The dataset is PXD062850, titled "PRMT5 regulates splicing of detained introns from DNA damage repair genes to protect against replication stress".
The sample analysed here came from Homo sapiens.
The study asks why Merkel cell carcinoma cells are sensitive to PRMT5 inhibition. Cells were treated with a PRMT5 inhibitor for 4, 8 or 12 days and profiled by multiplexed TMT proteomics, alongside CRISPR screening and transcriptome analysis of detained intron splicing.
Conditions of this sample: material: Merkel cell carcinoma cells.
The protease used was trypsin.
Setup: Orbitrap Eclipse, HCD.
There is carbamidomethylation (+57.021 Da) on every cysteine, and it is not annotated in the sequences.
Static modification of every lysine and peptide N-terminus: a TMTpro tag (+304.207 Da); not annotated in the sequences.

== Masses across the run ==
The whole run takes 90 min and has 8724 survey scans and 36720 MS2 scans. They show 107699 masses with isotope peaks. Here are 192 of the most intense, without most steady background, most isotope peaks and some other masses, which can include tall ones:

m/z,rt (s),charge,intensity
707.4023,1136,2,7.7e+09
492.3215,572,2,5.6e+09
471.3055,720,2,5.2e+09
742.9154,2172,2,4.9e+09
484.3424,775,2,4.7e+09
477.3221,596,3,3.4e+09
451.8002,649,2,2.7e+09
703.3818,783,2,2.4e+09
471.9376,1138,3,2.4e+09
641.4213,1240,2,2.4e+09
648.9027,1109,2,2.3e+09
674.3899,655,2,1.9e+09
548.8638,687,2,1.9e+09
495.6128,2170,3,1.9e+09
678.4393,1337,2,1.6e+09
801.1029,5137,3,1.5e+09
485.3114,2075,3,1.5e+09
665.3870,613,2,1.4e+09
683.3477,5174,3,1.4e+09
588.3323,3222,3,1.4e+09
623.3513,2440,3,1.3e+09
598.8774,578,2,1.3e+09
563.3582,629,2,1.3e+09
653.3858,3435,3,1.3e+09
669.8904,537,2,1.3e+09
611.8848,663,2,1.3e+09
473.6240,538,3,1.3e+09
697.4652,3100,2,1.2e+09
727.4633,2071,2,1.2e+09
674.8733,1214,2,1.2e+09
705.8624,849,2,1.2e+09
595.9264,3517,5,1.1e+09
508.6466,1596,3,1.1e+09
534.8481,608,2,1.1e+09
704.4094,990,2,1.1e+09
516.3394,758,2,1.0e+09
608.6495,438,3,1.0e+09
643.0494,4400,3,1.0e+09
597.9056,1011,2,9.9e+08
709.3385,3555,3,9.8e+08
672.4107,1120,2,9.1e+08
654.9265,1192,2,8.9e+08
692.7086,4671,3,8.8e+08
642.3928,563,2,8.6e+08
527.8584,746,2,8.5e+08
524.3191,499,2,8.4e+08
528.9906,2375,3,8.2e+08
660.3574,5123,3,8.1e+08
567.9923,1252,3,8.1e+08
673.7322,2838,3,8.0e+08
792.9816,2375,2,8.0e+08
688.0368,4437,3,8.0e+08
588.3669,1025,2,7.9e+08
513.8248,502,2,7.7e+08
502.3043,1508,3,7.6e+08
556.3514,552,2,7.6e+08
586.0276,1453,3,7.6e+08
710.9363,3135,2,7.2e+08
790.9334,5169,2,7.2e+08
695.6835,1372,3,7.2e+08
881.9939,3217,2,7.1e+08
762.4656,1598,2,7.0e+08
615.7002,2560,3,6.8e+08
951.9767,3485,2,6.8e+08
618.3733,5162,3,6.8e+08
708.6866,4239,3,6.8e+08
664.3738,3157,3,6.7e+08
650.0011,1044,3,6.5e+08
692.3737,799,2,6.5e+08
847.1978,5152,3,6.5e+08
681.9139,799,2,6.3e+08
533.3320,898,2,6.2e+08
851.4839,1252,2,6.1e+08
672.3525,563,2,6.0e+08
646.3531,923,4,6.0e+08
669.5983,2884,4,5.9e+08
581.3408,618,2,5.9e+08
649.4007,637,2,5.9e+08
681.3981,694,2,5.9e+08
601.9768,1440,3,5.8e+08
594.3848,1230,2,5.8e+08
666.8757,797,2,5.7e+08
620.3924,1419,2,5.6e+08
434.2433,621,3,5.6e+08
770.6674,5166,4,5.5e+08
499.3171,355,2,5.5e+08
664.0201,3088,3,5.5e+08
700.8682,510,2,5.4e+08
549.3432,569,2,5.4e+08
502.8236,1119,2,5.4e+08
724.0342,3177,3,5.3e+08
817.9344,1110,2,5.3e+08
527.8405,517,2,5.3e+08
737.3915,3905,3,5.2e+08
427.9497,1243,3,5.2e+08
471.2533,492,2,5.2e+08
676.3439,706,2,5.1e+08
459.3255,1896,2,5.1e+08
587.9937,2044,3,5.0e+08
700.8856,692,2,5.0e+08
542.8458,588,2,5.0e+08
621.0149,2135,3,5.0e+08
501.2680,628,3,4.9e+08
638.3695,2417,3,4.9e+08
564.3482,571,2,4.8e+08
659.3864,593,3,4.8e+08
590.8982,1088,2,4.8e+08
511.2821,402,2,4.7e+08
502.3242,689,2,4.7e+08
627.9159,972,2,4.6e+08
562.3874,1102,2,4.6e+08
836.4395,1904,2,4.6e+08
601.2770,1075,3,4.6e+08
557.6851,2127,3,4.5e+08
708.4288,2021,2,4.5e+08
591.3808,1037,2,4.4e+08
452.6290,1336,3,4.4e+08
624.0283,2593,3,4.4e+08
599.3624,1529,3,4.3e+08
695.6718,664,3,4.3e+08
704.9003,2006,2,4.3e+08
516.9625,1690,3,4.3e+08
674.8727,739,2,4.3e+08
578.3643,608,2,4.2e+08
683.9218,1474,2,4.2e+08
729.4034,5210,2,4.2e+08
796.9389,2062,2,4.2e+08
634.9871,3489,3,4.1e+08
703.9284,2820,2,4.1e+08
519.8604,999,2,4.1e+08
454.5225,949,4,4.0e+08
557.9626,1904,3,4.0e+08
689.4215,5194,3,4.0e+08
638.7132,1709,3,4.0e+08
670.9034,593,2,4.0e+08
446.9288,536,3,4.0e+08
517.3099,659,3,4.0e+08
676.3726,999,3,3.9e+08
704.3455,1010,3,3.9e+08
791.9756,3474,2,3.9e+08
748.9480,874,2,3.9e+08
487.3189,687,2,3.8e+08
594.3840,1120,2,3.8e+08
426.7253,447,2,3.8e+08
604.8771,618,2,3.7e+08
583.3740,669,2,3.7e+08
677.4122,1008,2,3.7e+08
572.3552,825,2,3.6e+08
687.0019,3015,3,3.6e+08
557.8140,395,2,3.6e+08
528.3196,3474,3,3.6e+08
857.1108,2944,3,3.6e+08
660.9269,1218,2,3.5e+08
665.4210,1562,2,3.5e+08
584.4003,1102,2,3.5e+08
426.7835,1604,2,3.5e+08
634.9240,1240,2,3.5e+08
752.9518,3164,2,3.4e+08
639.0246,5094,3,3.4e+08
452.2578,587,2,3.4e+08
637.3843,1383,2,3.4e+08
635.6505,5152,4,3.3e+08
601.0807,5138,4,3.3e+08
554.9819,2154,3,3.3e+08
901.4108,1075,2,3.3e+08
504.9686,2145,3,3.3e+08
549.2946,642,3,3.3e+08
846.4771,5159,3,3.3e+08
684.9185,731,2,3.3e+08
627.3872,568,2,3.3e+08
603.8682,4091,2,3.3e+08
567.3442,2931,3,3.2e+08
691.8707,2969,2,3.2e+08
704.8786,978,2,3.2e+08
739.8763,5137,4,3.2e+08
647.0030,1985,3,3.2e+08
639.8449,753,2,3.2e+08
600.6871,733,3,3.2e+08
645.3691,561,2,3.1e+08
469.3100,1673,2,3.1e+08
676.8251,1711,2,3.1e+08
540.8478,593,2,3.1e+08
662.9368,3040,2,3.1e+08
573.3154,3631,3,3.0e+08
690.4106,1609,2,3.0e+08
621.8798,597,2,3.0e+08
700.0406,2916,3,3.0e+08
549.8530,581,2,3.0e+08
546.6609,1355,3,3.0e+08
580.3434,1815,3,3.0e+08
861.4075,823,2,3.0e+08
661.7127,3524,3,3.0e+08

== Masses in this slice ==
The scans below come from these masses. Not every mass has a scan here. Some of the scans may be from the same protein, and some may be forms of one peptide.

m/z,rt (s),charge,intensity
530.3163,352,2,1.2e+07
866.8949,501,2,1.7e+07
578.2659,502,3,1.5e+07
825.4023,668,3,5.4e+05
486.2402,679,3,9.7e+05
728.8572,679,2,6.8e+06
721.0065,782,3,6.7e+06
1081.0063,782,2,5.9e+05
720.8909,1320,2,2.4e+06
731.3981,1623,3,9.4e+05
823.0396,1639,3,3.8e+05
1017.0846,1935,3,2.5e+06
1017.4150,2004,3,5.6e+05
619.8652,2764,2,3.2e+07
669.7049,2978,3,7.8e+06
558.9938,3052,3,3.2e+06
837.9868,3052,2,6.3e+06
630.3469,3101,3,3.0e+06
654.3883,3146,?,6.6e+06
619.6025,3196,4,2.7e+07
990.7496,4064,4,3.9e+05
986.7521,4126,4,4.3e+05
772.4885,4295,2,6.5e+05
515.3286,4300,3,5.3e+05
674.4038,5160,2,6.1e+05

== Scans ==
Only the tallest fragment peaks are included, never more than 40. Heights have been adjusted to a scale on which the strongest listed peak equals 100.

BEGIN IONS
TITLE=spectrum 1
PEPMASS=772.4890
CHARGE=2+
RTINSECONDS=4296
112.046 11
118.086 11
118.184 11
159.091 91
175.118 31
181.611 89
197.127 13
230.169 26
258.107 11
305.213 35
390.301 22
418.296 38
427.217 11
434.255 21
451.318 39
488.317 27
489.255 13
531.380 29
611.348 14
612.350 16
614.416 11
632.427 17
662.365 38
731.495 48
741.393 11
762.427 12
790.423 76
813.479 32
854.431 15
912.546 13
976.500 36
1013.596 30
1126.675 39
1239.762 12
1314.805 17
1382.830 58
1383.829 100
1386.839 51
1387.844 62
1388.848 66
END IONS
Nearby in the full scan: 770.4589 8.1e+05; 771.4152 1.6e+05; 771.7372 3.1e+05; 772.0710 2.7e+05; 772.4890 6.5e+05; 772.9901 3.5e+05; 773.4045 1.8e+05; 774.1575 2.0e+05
Putative peptide: LLTVPVETVLR (confident, 99%)
Source protein: snRNA-activating protein complex subunit 4 (SNAPC4, Q5SXM2)
What each peak is: 175.118 is y1 | 305.213 is cleaved tag | 390.301 is a1 | 418.296 is b1 | 427.217 is internal-PVET | 488.317 is y4 | 531.380 is b2 | 614.416 is b3-H2O | 632.427 is b3 | 731.495 is b4 | 813.479 is y7 | 912.546 is y8 | 1013.596 is y9 | 1126.675 is y10

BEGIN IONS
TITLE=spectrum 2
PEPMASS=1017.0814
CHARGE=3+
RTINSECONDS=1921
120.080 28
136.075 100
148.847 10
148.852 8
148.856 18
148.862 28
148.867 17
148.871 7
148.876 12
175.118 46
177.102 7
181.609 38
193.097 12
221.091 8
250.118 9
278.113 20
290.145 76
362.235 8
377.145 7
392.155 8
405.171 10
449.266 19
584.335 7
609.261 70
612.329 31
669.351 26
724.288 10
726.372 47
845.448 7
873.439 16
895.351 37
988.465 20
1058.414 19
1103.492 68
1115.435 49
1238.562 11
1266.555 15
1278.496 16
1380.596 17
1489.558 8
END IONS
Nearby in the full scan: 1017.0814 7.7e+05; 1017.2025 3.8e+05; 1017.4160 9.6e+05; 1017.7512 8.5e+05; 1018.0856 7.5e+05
Putative peptide: GSYGGFDDYGGYNNYGYGNDGFDDR (confident, 99%)
Source protein: a variant or close relative of Heterogeneous nuclear ribonucleoprotein H3 (HNRNPH3, P31942)
What each peak is: 120.080 is immonium F | 136.075 is immonium Y | 175.118 is y1 | 193.097 is internal-YG-CO | 221.091 is internal-YG | 250.118 is internal-YN-CO | 278.113 is internal-YN | 290.145 is y2 | 362.235 is b1 | 377.145 is internal-GGFD | 392.155 is internal-YNN | 405.171 is y3 | 449.266 is b2 | 584.335 is a3 | 609.261 is y5 | 612.329 is b3 | 669.351 is b4 | 724.288 is y6 | 726.372 is b5 | 845.448 is a6 | 873.439 is b6 | 895.351 is y8 | 988.465 is b7 | 1058.414 is y9 | 1103.492 is b8 | 1115.435 is y10 | 1238.562 is a9 | 1266.555 is b9 | 1278.496 is y11 | 1380.596 is b11 | 1489.558 is y13-NH3

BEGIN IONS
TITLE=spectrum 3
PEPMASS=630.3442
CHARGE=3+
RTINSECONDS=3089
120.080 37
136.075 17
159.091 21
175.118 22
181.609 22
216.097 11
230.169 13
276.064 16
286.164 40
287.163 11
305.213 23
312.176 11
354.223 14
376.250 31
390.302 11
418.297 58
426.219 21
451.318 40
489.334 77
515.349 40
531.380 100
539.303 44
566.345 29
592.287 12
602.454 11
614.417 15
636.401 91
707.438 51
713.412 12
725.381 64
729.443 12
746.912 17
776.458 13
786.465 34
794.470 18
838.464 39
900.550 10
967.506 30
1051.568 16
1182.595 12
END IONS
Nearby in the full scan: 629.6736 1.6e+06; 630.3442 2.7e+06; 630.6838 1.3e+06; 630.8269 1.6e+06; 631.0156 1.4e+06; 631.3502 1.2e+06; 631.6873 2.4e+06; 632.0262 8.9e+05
Putative peptide: ALFASQELWLNHR (probable, 90%)
Source protein: Zinc finger protein 574 (ZNF574, Q6ZN55)
What each peak is: 120.080 is immonium F | 159.091 is immonium W | 175.118 is y1 | 216.097 is internal-SQ | 305.213 is cleaved tag | 312.176 is y2 | 376.250 is b1 | 426.219 is y3 | 489.334 is b2 | 539.303 is y4 | 636.401 is b3 | 707.438 is b4 | 725.381 is y5 | 776.458 is b5-H2O | 794.470 is b5 | 838.464 is y6 | 967.506 is y7 | 1051.568 is b7 | 1182.595 is y9

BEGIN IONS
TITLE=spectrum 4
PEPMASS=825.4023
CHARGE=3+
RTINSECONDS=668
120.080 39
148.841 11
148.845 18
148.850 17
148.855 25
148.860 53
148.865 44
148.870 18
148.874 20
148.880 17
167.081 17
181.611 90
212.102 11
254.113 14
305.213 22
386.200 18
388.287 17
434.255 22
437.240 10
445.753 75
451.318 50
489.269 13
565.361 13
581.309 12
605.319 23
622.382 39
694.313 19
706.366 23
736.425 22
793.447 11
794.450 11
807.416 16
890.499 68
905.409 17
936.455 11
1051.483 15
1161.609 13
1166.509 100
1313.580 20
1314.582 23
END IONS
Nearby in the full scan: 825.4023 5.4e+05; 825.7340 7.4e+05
Putative peptide: EGNTTEDDFPSSPGNGNK (confident, 99%)
Source protein: Pre-mRNA-splicing regulator WTAP (WTAP, Q15007)
What each peak is: 120.080 is immonium F | 305.213 is cleaved tag | 434.255 is b1 | 437.240 is y6-NH3++ | 445.753 is y6++ | 451.318 is y1 | 489.269 is y7++ | 565.361 is y2 | 581.309 is y9++ | 605.319 is b3 | 622.382 is y3 | 706.366 is b4 | 736.425 is y4 | 793.447 is y5 | 794.450 is y5 13C | 807.416 is b5 | 890.499 is y6 | 936.455 is b6 | 1051.483 is b7 | 1161.609 is y9 | 1166.509 is b8 | 1313.580 is b9 | 1314.582 is b9 13C

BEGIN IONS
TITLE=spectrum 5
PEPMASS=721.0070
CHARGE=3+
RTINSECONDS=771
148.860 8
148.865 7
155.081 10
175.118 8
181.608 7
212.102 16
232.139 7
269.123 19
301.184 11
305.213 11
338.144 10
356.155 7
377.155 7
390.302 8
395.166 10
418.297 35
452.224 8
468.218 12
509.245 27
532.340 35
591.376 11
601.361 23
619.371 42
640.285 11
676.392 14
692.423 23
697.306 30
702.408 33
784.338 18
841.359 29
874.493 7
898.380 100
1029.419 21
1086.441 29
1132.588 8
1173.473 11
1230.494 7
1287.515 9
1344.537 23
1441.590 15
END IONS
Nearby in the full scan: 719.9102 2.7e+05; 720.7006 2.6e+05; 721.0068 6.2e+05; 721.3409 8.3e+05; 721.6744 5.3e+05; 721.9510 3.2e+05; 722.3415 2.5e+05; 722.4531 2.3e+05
Putative peptide: LNSTPGGGSGMGGSGMGGYGR (confident, 99%)
Source protein: Heterogeneous nuclear ribonucleoprotein H3 (HNRNPH3, P31942)
What each peak is: 155.081 is internal-PG | 175.118 is y1 | 212.102 is internal-PGG | 232.139 is y2 | 269.123 is internal-PGGG | 305.213 is cleaved tag | 356.155 is internal-PGGGS | 390.302 is a1 | 418.297 is b1 | 452.224 is y4 | 509.245 is y5 | 532.340 is b2 | 591.376 is a3 | 601.361 is b3-H2O | 619.371 is b3 | 640.285 is y6 | 697.306 is y7 | 702.408 is b4-H2O | 784.338 is y8 | 841.359 is y9 | 874.493 is b6 | 898.380 is y10 | 1029.419 is y11 | 1086.441 is y12 | 1132.588 is b10 | 1173.473 is y13 | 1230.494 is y14 | 1287.515 is y15 | 1344.537 is y16 | 1441.590 is y17

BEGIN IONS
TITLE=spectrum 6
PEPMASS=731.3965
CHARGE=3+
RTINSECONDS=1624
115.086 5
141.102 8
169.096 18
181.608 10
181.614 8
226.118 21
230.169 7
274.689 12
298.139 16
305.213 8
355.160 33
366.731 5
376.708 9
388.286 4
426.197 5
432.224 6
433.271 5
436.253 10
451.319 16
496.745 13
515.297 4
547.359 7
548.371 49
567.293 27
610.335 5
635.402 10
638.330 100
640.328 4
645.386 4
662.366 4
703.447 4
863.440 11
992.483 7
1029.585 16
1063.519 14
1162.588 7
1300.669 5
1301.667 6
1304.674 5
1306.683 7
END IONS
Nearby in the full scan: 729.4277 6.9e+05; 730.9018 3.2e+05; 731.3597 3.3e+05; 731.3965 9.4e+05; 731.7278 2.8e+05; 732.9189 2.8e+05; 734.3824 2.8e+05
Putative peptide: MMAPQEAVPAEPSPK with an M+1 precursor (confident, 99%)
Source protein: Zinc finger protein 574 (ZNF574, Q6ZN55)
What each peak is: 141.102 is internal-AP-CO | 169.096 is internal-AP | 226.118 is internal-PQ | 274.689 is y2++ | 298.139 is internal-PAE | 305.213 is cleaved tag | 355.160 is internal-PQE | 366.731 is y4++ | 426.197 is internal-APQE | 436.253 is b1 | 451.319 is y1 | 515.297 is y7++ | 548.371 is y2 | 567.293 is b2 | 610.335 is a3 | 635.402 is y3 | 638.330 is b3 | 863.440 is b5 | 992.483 is b6 | 1029.585 is y7 | 1063.519 is b7 | 1162.588 is b8

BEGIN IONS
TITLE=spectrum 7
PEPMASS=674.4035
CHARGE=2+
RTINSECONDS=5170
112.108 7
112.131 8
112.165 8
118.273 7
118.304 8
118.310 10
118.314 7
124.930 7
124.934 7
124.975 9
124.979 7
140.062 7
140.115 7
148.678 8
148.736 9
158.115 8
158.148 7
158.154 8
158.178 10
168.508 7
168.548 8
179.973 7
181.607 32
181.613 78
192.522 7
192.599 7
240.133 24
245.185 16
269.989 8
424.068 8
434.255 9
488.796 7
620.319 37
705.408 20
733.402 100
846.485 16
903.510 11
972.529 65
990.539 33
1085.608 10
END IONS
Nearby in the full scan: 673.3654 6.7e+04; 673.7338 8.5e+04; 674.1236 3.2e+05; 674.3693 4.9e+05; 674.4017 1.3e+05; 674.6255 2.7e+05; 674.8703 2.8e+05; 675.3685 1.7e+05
Putative peptide: EEGILGSILL (confident, 99%)
Source protein: Pleckstrin homology domain-containing family A member 5 (PLEKHA5, Q9HAU0)
What each peak is: 245.185 is y2 | 434.255 is b1 | 620.319 is b3 | 705.408 is a4 | 733.402 is b4 | 846.485 is b5 | 903.510 is b6 | 972.529 is b7-H2O | 990.539 is b7 | 1085.608 is b8-H2O

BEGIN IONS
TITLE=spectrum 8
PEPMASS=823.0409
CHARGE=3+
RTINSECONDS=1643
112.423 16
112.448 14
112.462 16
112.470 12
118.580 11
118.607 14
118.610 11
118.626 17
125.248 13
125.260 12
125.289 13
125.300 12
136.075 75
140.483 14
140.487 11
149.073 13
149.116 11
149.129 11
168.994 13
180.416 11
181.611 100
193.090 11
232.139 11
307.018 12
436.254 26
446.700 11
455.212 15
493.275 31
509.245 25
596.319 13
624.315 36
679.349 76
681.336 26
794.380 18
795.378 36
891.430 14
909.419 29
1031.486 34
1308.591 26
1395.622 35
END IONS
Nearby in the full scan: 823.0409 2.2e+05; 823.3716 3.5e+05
Putative peptide: MGMGNNYSGGYGT(-18.01)PDGLGGYGR (probable, 85%); else something else (unlikely, 15%)
Source protein: Heterogeneous nuclear ribonucleoprotein H3 (HNRNPH3, P31942)
What each peak is: 136.075 is immonium Y | 232.139 is y2 | 436.254 is b1 | 493.275 is b2 | 509.245 is y5 | 596.319 is a3 | 624.315 is b3 | 679.349 is y7 | 681.336 is b4 | 794.380 is y8 | 795.378 is b5 | 891.430 is y9 | 909.419 is b6 | 1031.486 is y11 | 1308.591 is y14 | 1395.622 is y15

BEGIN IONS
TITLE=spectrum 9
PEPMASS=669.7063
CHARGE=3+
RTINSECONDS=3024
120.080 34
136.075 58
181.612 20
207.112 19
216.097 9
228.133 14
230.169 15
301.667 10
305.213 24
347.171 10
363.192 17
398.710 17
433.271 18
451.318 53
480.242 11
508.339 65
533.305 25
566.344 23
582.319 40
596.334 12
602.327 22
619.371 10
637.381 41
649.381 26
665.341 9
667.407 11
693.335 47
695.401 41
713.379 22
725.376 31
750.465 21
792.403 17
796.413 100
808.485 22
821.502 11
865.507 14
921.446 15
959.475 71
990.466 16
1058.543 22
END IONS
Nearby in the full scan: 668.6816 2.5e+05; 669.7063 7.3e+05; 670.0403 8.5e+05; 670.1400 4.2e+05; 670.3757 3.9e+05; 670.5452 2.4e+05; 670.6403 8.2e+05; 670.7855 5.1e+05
Putative peptide: QYEAYVQALEGK (confident, 99%)
Source protein: Pre-mRNA-splicing regulator WTAP (WTAP, Q15007)
What each peak is: 136.075 is immonium Y | 228.133 is internal-VQ | 305.213 is cleaved tag | 433.271 is b1 | 451.318 is y1 | 508.339 is y2 | 596.334 is b2 | 619.371 is y3-H2O | 637.381 is y3 | 725.376 is b3 | 750.465 is y4 | 796.413 is b4 | 821.502 is y5 | 959.475 is b5 | 1058.543 is b6

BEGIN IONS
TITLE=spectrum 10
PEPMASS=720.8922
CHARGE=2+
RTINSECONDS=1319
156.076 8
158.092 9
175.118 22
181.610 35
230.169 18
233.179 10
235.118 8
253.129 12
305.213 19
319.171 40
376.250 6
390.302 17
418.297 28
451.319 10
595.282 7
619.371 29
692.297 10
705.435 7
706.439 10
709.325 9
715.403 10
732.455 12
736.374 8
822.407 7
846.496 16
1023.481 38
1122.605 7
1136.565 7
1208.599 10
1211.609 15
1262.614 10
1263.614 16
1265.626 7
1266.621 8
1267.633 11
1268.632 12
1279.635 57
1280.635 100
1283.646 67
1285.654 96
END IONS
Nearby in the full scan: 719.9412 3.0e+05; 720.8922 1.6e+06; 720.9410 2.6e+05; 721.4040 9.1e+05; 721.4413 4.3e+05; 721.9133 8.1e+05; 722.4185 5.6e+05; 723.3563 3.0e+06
Putative peptide: ISNINFEGSR (confident, 99%)
Source protein: snRNA-activating protein complex subunit 4 (SNAPC4, Q5SXM2)
What each peak is: 158.092 is y1-NH3 | 175.118 is y1 | 305.213 is cleaved tag | 319.171 is y3 | 390.302 is a1 | 418.297 is b1 | 595.282 is y5 | 619.371 is b3 | 692.297 is y6-NH3 | 709.325 is y6 | 732.455 is b4 | 822.407 is y7 | 846.496 is b5 | 1023.481 is y9 | 1122.605 is b7

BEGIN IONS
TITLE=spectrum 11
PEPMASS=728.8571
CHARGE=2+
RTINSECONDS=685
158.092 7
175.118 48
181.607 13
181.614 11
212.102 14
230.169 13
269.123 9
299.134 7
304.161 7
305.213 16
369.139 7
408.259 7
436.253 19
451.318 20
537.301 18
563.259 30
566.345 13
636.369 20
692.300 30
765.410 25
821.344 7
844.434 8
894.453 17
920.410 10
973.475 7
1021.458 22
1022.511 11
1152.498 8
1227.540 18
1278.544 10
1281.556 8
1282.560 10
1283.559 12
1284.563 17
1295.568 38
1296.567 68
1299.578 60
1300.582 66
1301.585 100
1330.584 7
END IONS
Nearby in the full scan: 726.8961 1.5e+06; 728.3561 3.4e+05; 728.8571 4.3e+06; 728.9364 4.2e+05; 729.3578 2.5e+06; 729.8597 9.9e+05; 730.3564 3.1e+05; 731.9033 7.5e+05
Putative peptide: MTVEEQMER (confident, 99%)
Source protein: Pleckstrin homology domain-containing family A member 5 (PLEKHA5, Q9HAU0)
What each peak is: 158.092 is y1-NH3 | 175.118 is y1 | 304.161 is y2 | 305.213 is cleaved tag | 408.259 is a1 | 436.253 is b1 | 537.301 is b2 | 563.259 is y4 | 636.369 is b3 | 692.300 is y5 | 765.410 is b4 | 821.344 is y6 | 894.453 is b5 | 920.410 is y7 | 1021.458 is y8 | 1022.511 is b6

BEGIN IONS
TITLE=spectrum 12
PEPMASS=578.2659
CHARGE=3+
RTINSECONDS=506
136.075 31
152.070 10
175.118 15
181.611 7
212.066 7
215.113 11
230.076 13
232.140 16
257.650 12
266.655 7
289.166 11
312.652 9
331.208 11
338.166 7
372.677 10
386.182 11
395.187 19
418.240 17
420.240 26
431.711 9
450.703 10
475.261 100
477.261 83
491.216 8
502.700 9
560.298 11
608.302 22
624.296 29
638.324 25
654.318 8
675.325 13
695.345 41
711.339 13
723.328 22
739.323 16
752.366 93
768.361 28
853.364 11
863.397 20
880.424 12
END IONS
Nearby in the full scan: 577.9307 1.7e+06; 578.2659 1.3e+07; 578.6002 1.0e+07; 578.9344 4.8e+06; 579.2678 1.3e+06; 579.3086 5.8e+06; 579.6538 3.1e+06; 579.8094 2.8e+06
Putative peptide: DGM(+15.99)DNQGGYGSVGR (confident, 99%)
Source protein: Heterogeneous nuclear ribonucleoprotein H3 (HNRNPH3, P31942)
What each peak is: 136.075 is immonium Y | 175.118 is y1 | 215.113 is y2-NH3 | 230.076 is internal-DN | 232.140 is y2 | 331.208 is y3 | 418.240 is y4 | 420.240 is b1 | 431.711 is y9-H2O++ | 475.261 is y5 | 477.261 is b2 | 560.298 is b3-CH4SO | 624.296 is b3 | 638.324 is y6 | 675.325 is b4-CH4SO | 695.345 is y7 | 739.323 is b4 | 752.366 is y8 | 853.364 is b5 | 863.397 is y9-NH3 | 880.424 is y9

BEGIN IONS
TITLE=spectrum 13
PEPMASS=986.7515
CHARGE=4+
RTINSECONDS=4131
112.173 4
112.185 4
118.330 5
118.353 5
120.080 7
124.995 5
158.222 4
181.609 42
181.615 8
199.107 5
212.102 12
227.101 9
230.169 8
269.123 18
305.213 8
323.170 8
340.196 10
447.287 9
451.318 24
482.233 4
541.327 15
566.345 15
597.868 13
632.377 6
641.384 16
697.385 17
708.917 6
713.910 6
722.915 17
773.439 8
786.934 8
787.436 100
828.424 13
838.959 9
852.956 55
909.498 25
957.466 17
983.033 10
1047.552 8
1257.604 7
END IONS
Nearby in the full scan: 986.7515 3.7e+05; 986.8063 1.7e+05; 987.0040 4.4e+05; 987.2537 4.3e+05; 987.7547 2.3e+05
Putative peptide: KTENISYEMLFEPEPNGVNSVEMMDK (confident, 99%)
Source protein: Pleckstrin homology domain-containing family A member 5 (PLEKHA5, Q9HAU0)
What each peak is: 120.080 is immonium F | 199.107 is internal-EP-CO | 212.102 is internal-PN | 227.101 is internal-EP | 269.123 is internal-PNG | 305.213 is cleaved tag | 451.318 is y1 | 482.233 is internal-PNGVN | 541.327 is b4++ | 566.345 is y2 | 597.868 is b5++ | 632.377 is b6-H2O++ | 641.384 is b6++ | 697.385 is y3 | 713.910 is b7-H2O++ | 722.915 is b7++ | 787.436 is b8++ | 828.424 is y4 | 852.956 is b9++ | 909.498 is b10++ | 957.466 is y5 | 983.033 is b11++ | 1047.552 is b12++ | 1257.604 is y8

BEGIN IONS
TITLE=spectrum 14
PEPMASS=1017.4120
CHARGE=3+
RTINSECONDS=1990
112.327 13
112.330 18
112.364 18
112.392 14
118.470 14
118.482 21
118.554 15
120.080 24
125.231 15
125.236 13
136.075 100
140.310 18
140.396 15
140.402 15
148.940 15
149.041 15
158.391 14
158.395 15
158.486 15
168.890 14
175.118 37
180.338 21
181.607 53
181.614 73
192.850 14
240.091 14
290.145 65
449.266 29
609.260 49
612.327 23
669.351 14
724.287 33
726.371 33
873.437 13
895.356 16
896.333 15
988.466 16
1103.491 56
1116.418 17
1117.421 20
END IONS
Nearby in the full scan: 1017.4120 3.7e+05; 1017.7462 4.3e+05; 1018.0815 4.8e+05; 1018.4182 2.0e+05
Against scan 2, the neutral mass is about 0.99 Da heavier. Shared peaks include scan 2's b5, b6, b7, b8, y1, y2, y5 and y6. Moved by the same mass: scan 2's y8 to 896.333, y10 to 1116.418.
Putative peptide: GSYGGFDDYGGYNNYGYGN(+0.98)DGFDDR (probable, 95%)
Source protein: a variant or close relative of Heterogeneous nuclear ribonucleoprotein H3 (HNRNPH3, P31942)
What each peak is: 120.080 is immonium F | 136.075 is immonium Y | 175.118 is y1 | 290.145 is y2 | 449.266 is b2 | 609.260 is y5 | 612.327 is b3 | 669.351 is b4 | 724.287 is y6 | 726.371 is b5 | 873.437 is b6 | 896.333 is y8 | 988.466 is b7 | 1103.491 is b8 | 1116.418 is y10 | 1117.421 is y10 13C

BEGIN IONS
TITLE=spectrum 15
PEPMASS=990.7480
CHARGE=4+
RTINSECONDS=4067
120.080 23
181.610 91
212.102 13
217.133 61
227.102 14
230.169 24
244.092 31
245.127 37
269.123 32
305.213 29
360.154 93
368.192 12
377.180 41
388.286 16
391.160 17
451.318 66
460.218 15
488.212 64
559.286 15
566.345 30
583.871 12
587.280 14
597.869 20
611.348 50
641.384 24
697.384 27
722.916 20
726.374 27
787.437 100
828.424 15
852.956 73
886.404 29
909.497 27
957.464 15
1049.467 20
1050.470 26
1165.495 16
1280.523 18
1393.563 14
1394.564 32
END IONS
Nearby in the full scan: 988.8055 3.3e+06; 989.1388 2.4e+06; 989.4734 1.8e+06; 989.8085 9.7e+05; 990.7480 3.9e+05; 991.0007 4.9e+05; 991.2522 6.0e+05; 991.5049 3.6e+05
Putative peptide: KTENISYEM(+15.99)LFEPEPNGVNSVEMMDK (possible, 45%); else KTENISYEMLFEPEPNGVNSVEM(+15.99)MDK (unlikely, 25%); else KTENISYEMLFEP(+15.99)EPNGVNSVEMMDK (unlikely, 10%); else KTENISYEMLFEPEP(+15.99)NGVNSVEMMDK (unlikely, 10%)
Source protein: Pleckstrin homology domain-containing family A member 5 (PLEKHA5, Q9HAU0)
What each peak is, taking the likeliest candidate: 120.080 is immonium F | 269.123 is internal-PNG | 305.213 is cleaved tag | 368.192 is internal-PNGV | 451.318 is y1 | 566.345 is y2 | 597.869 is b5++ | 641.384 is b6++ | 697.384 is y3 | 722.916 is b7++ | 787.437 is b8++ | 828.424 is y4 | 957.464 is y5

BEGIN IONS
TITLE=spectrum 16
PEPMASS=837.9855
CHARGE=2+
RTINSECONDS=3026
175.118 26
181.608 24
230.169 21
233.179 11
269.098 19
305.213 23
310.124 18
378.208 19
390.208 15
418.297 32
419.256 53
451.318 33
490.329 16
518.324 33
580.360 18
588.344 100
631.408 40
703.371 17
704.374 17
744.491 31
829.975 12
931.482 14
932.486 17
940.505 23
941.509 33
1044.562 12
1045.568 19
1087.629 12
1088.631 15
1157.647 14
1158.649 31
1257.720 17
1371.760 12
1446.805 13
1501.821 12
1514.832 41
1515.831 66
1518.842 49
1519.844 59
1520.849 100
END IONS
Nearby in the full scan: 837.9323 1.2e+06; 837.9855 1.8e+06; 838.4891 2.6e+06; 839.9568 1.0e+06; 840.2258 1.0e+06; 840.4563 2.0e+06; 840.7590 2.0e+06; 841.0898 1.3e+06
Putative peptide: NVLIVEDVVGTGR (confident, 99%)
Source protein: Phosphoribosyltransferase domain-containing protein 1 (PRTFDC1, Q9NRG1)
What each peak is: 175.118 is y1 | 305.213 is cleaved tag | 390.208 is y4 | 419.256 is b1 | 490.329 is a2 | 518.324 is b2 | 588.344 is y6 | 631.408 is b3 | 703.371 is y7 | 744.491 is b4 | 931.482 is y9 | 1044.562 is y10 | 1087.629 is b7 | 1088.631 is b7 13C | 1157.647 is y11

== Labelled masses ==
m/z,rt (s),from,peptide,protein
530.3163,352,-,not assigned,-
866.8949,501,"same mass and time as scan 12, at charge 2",DGM(+15.99)DNQGGYGSVGR,HNRNPH3
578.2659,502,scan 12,DGM(+15.99)DNQGGYGSVGR,HNRNPH3
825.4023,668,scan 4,EGNTTEDDFPSSPGNGNK,WTAP
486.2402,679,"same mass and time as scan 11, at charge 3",MTVEEQMER,PLEKHA5
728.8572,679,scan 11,MTVEEQMER,PLEKHA5
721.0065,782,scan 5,LNSTPGGGSGMGGSGMGGYGR,HNRNPH3
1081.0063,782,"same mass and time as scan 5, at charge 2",LNSTPGGGSGMGGSGMGGYGR,HNRNPH3
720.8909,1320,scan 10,ISNINFEGSR,SNAPC4
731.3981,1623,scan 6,MMAPQEAVPAEPSPK with an M+1 precursor,ZNF574
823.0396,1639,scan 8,MGMGNNYSGGYGT(-18.01)PDGLGGYGR,HNRNPH3
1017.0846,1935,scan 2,GSYGGFDDYGGYNNYGYGNDGFDDR,a variant or close relative of HNRNPH3
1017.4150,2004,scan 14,GSYGGFDDYGGYNNYGYGN(+0.98)DGFDDR,a variant or close relative of HNRNPH3
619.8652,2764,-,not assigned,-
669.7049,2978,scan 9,QYEAYVQALEGK,WTAP
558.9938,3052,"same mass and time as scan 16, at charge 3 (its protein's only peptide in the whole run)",NVLIVEDVVGTGR,PRTFDC1 (rests on one peptide)
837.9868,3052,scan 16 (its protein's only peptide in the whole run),NVLIVEDVVGTGR,PRTFDC1 (rests on one peptide)
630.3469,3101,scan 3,ALFASQELWLNHR,ZNF574
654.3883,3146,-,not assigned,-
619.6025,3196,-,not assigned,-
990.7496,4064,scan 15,KTENISYEM(+15.99)LFEPEPNGVNSVEMMDK (site uncertain),PLEKHA5
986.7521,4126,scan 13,KTENISYEMLFEPEPNGVNSVEMMDK,PLEKHA5
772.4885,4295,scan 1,LLTVPVETVLR,SNAPC4
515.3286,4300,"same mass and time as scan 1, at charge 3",LLTVPVETVLR,SNAPC4
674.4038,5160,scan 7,EEGILGSILL,PLEKHA5

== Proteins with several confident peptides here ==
- Scans 1 and 10: 2 peptides of snRNA-activating protein complex subunit 4 (SNAPC4, Q5SXM2). These scans cover residues 266-275 and 666-676 of its 1469 residues.
- Scans 2, 5, 8, 12 and 14: 4 peptides of Heterogeneous nuclear ribonucleoprotein H3 (HNRNPH3, P31942) or of its close relatives.
- Scans 3 and 6: 2 peptides of Zinc finger protein 574 (ZNF574, Q6ZN55). These scans cover residues 101-115 and 133-145 of its 896 residues.
- Scans 4 and 9: 2 peptides of Pre-mRNA-splicing regulator WTAP (WTAP, Q15007). These scans cover residues 32-43 and 295-312 of its 396 residues.
- Scans 7, 11, 13 and 15: 3 peptides of Pleckstrin homology domain-containing family A member 5 (PLEKHA5, Q9HAU0). These scans cover residues 207-216, 900-908 and 998-1023 of its 1116 residues.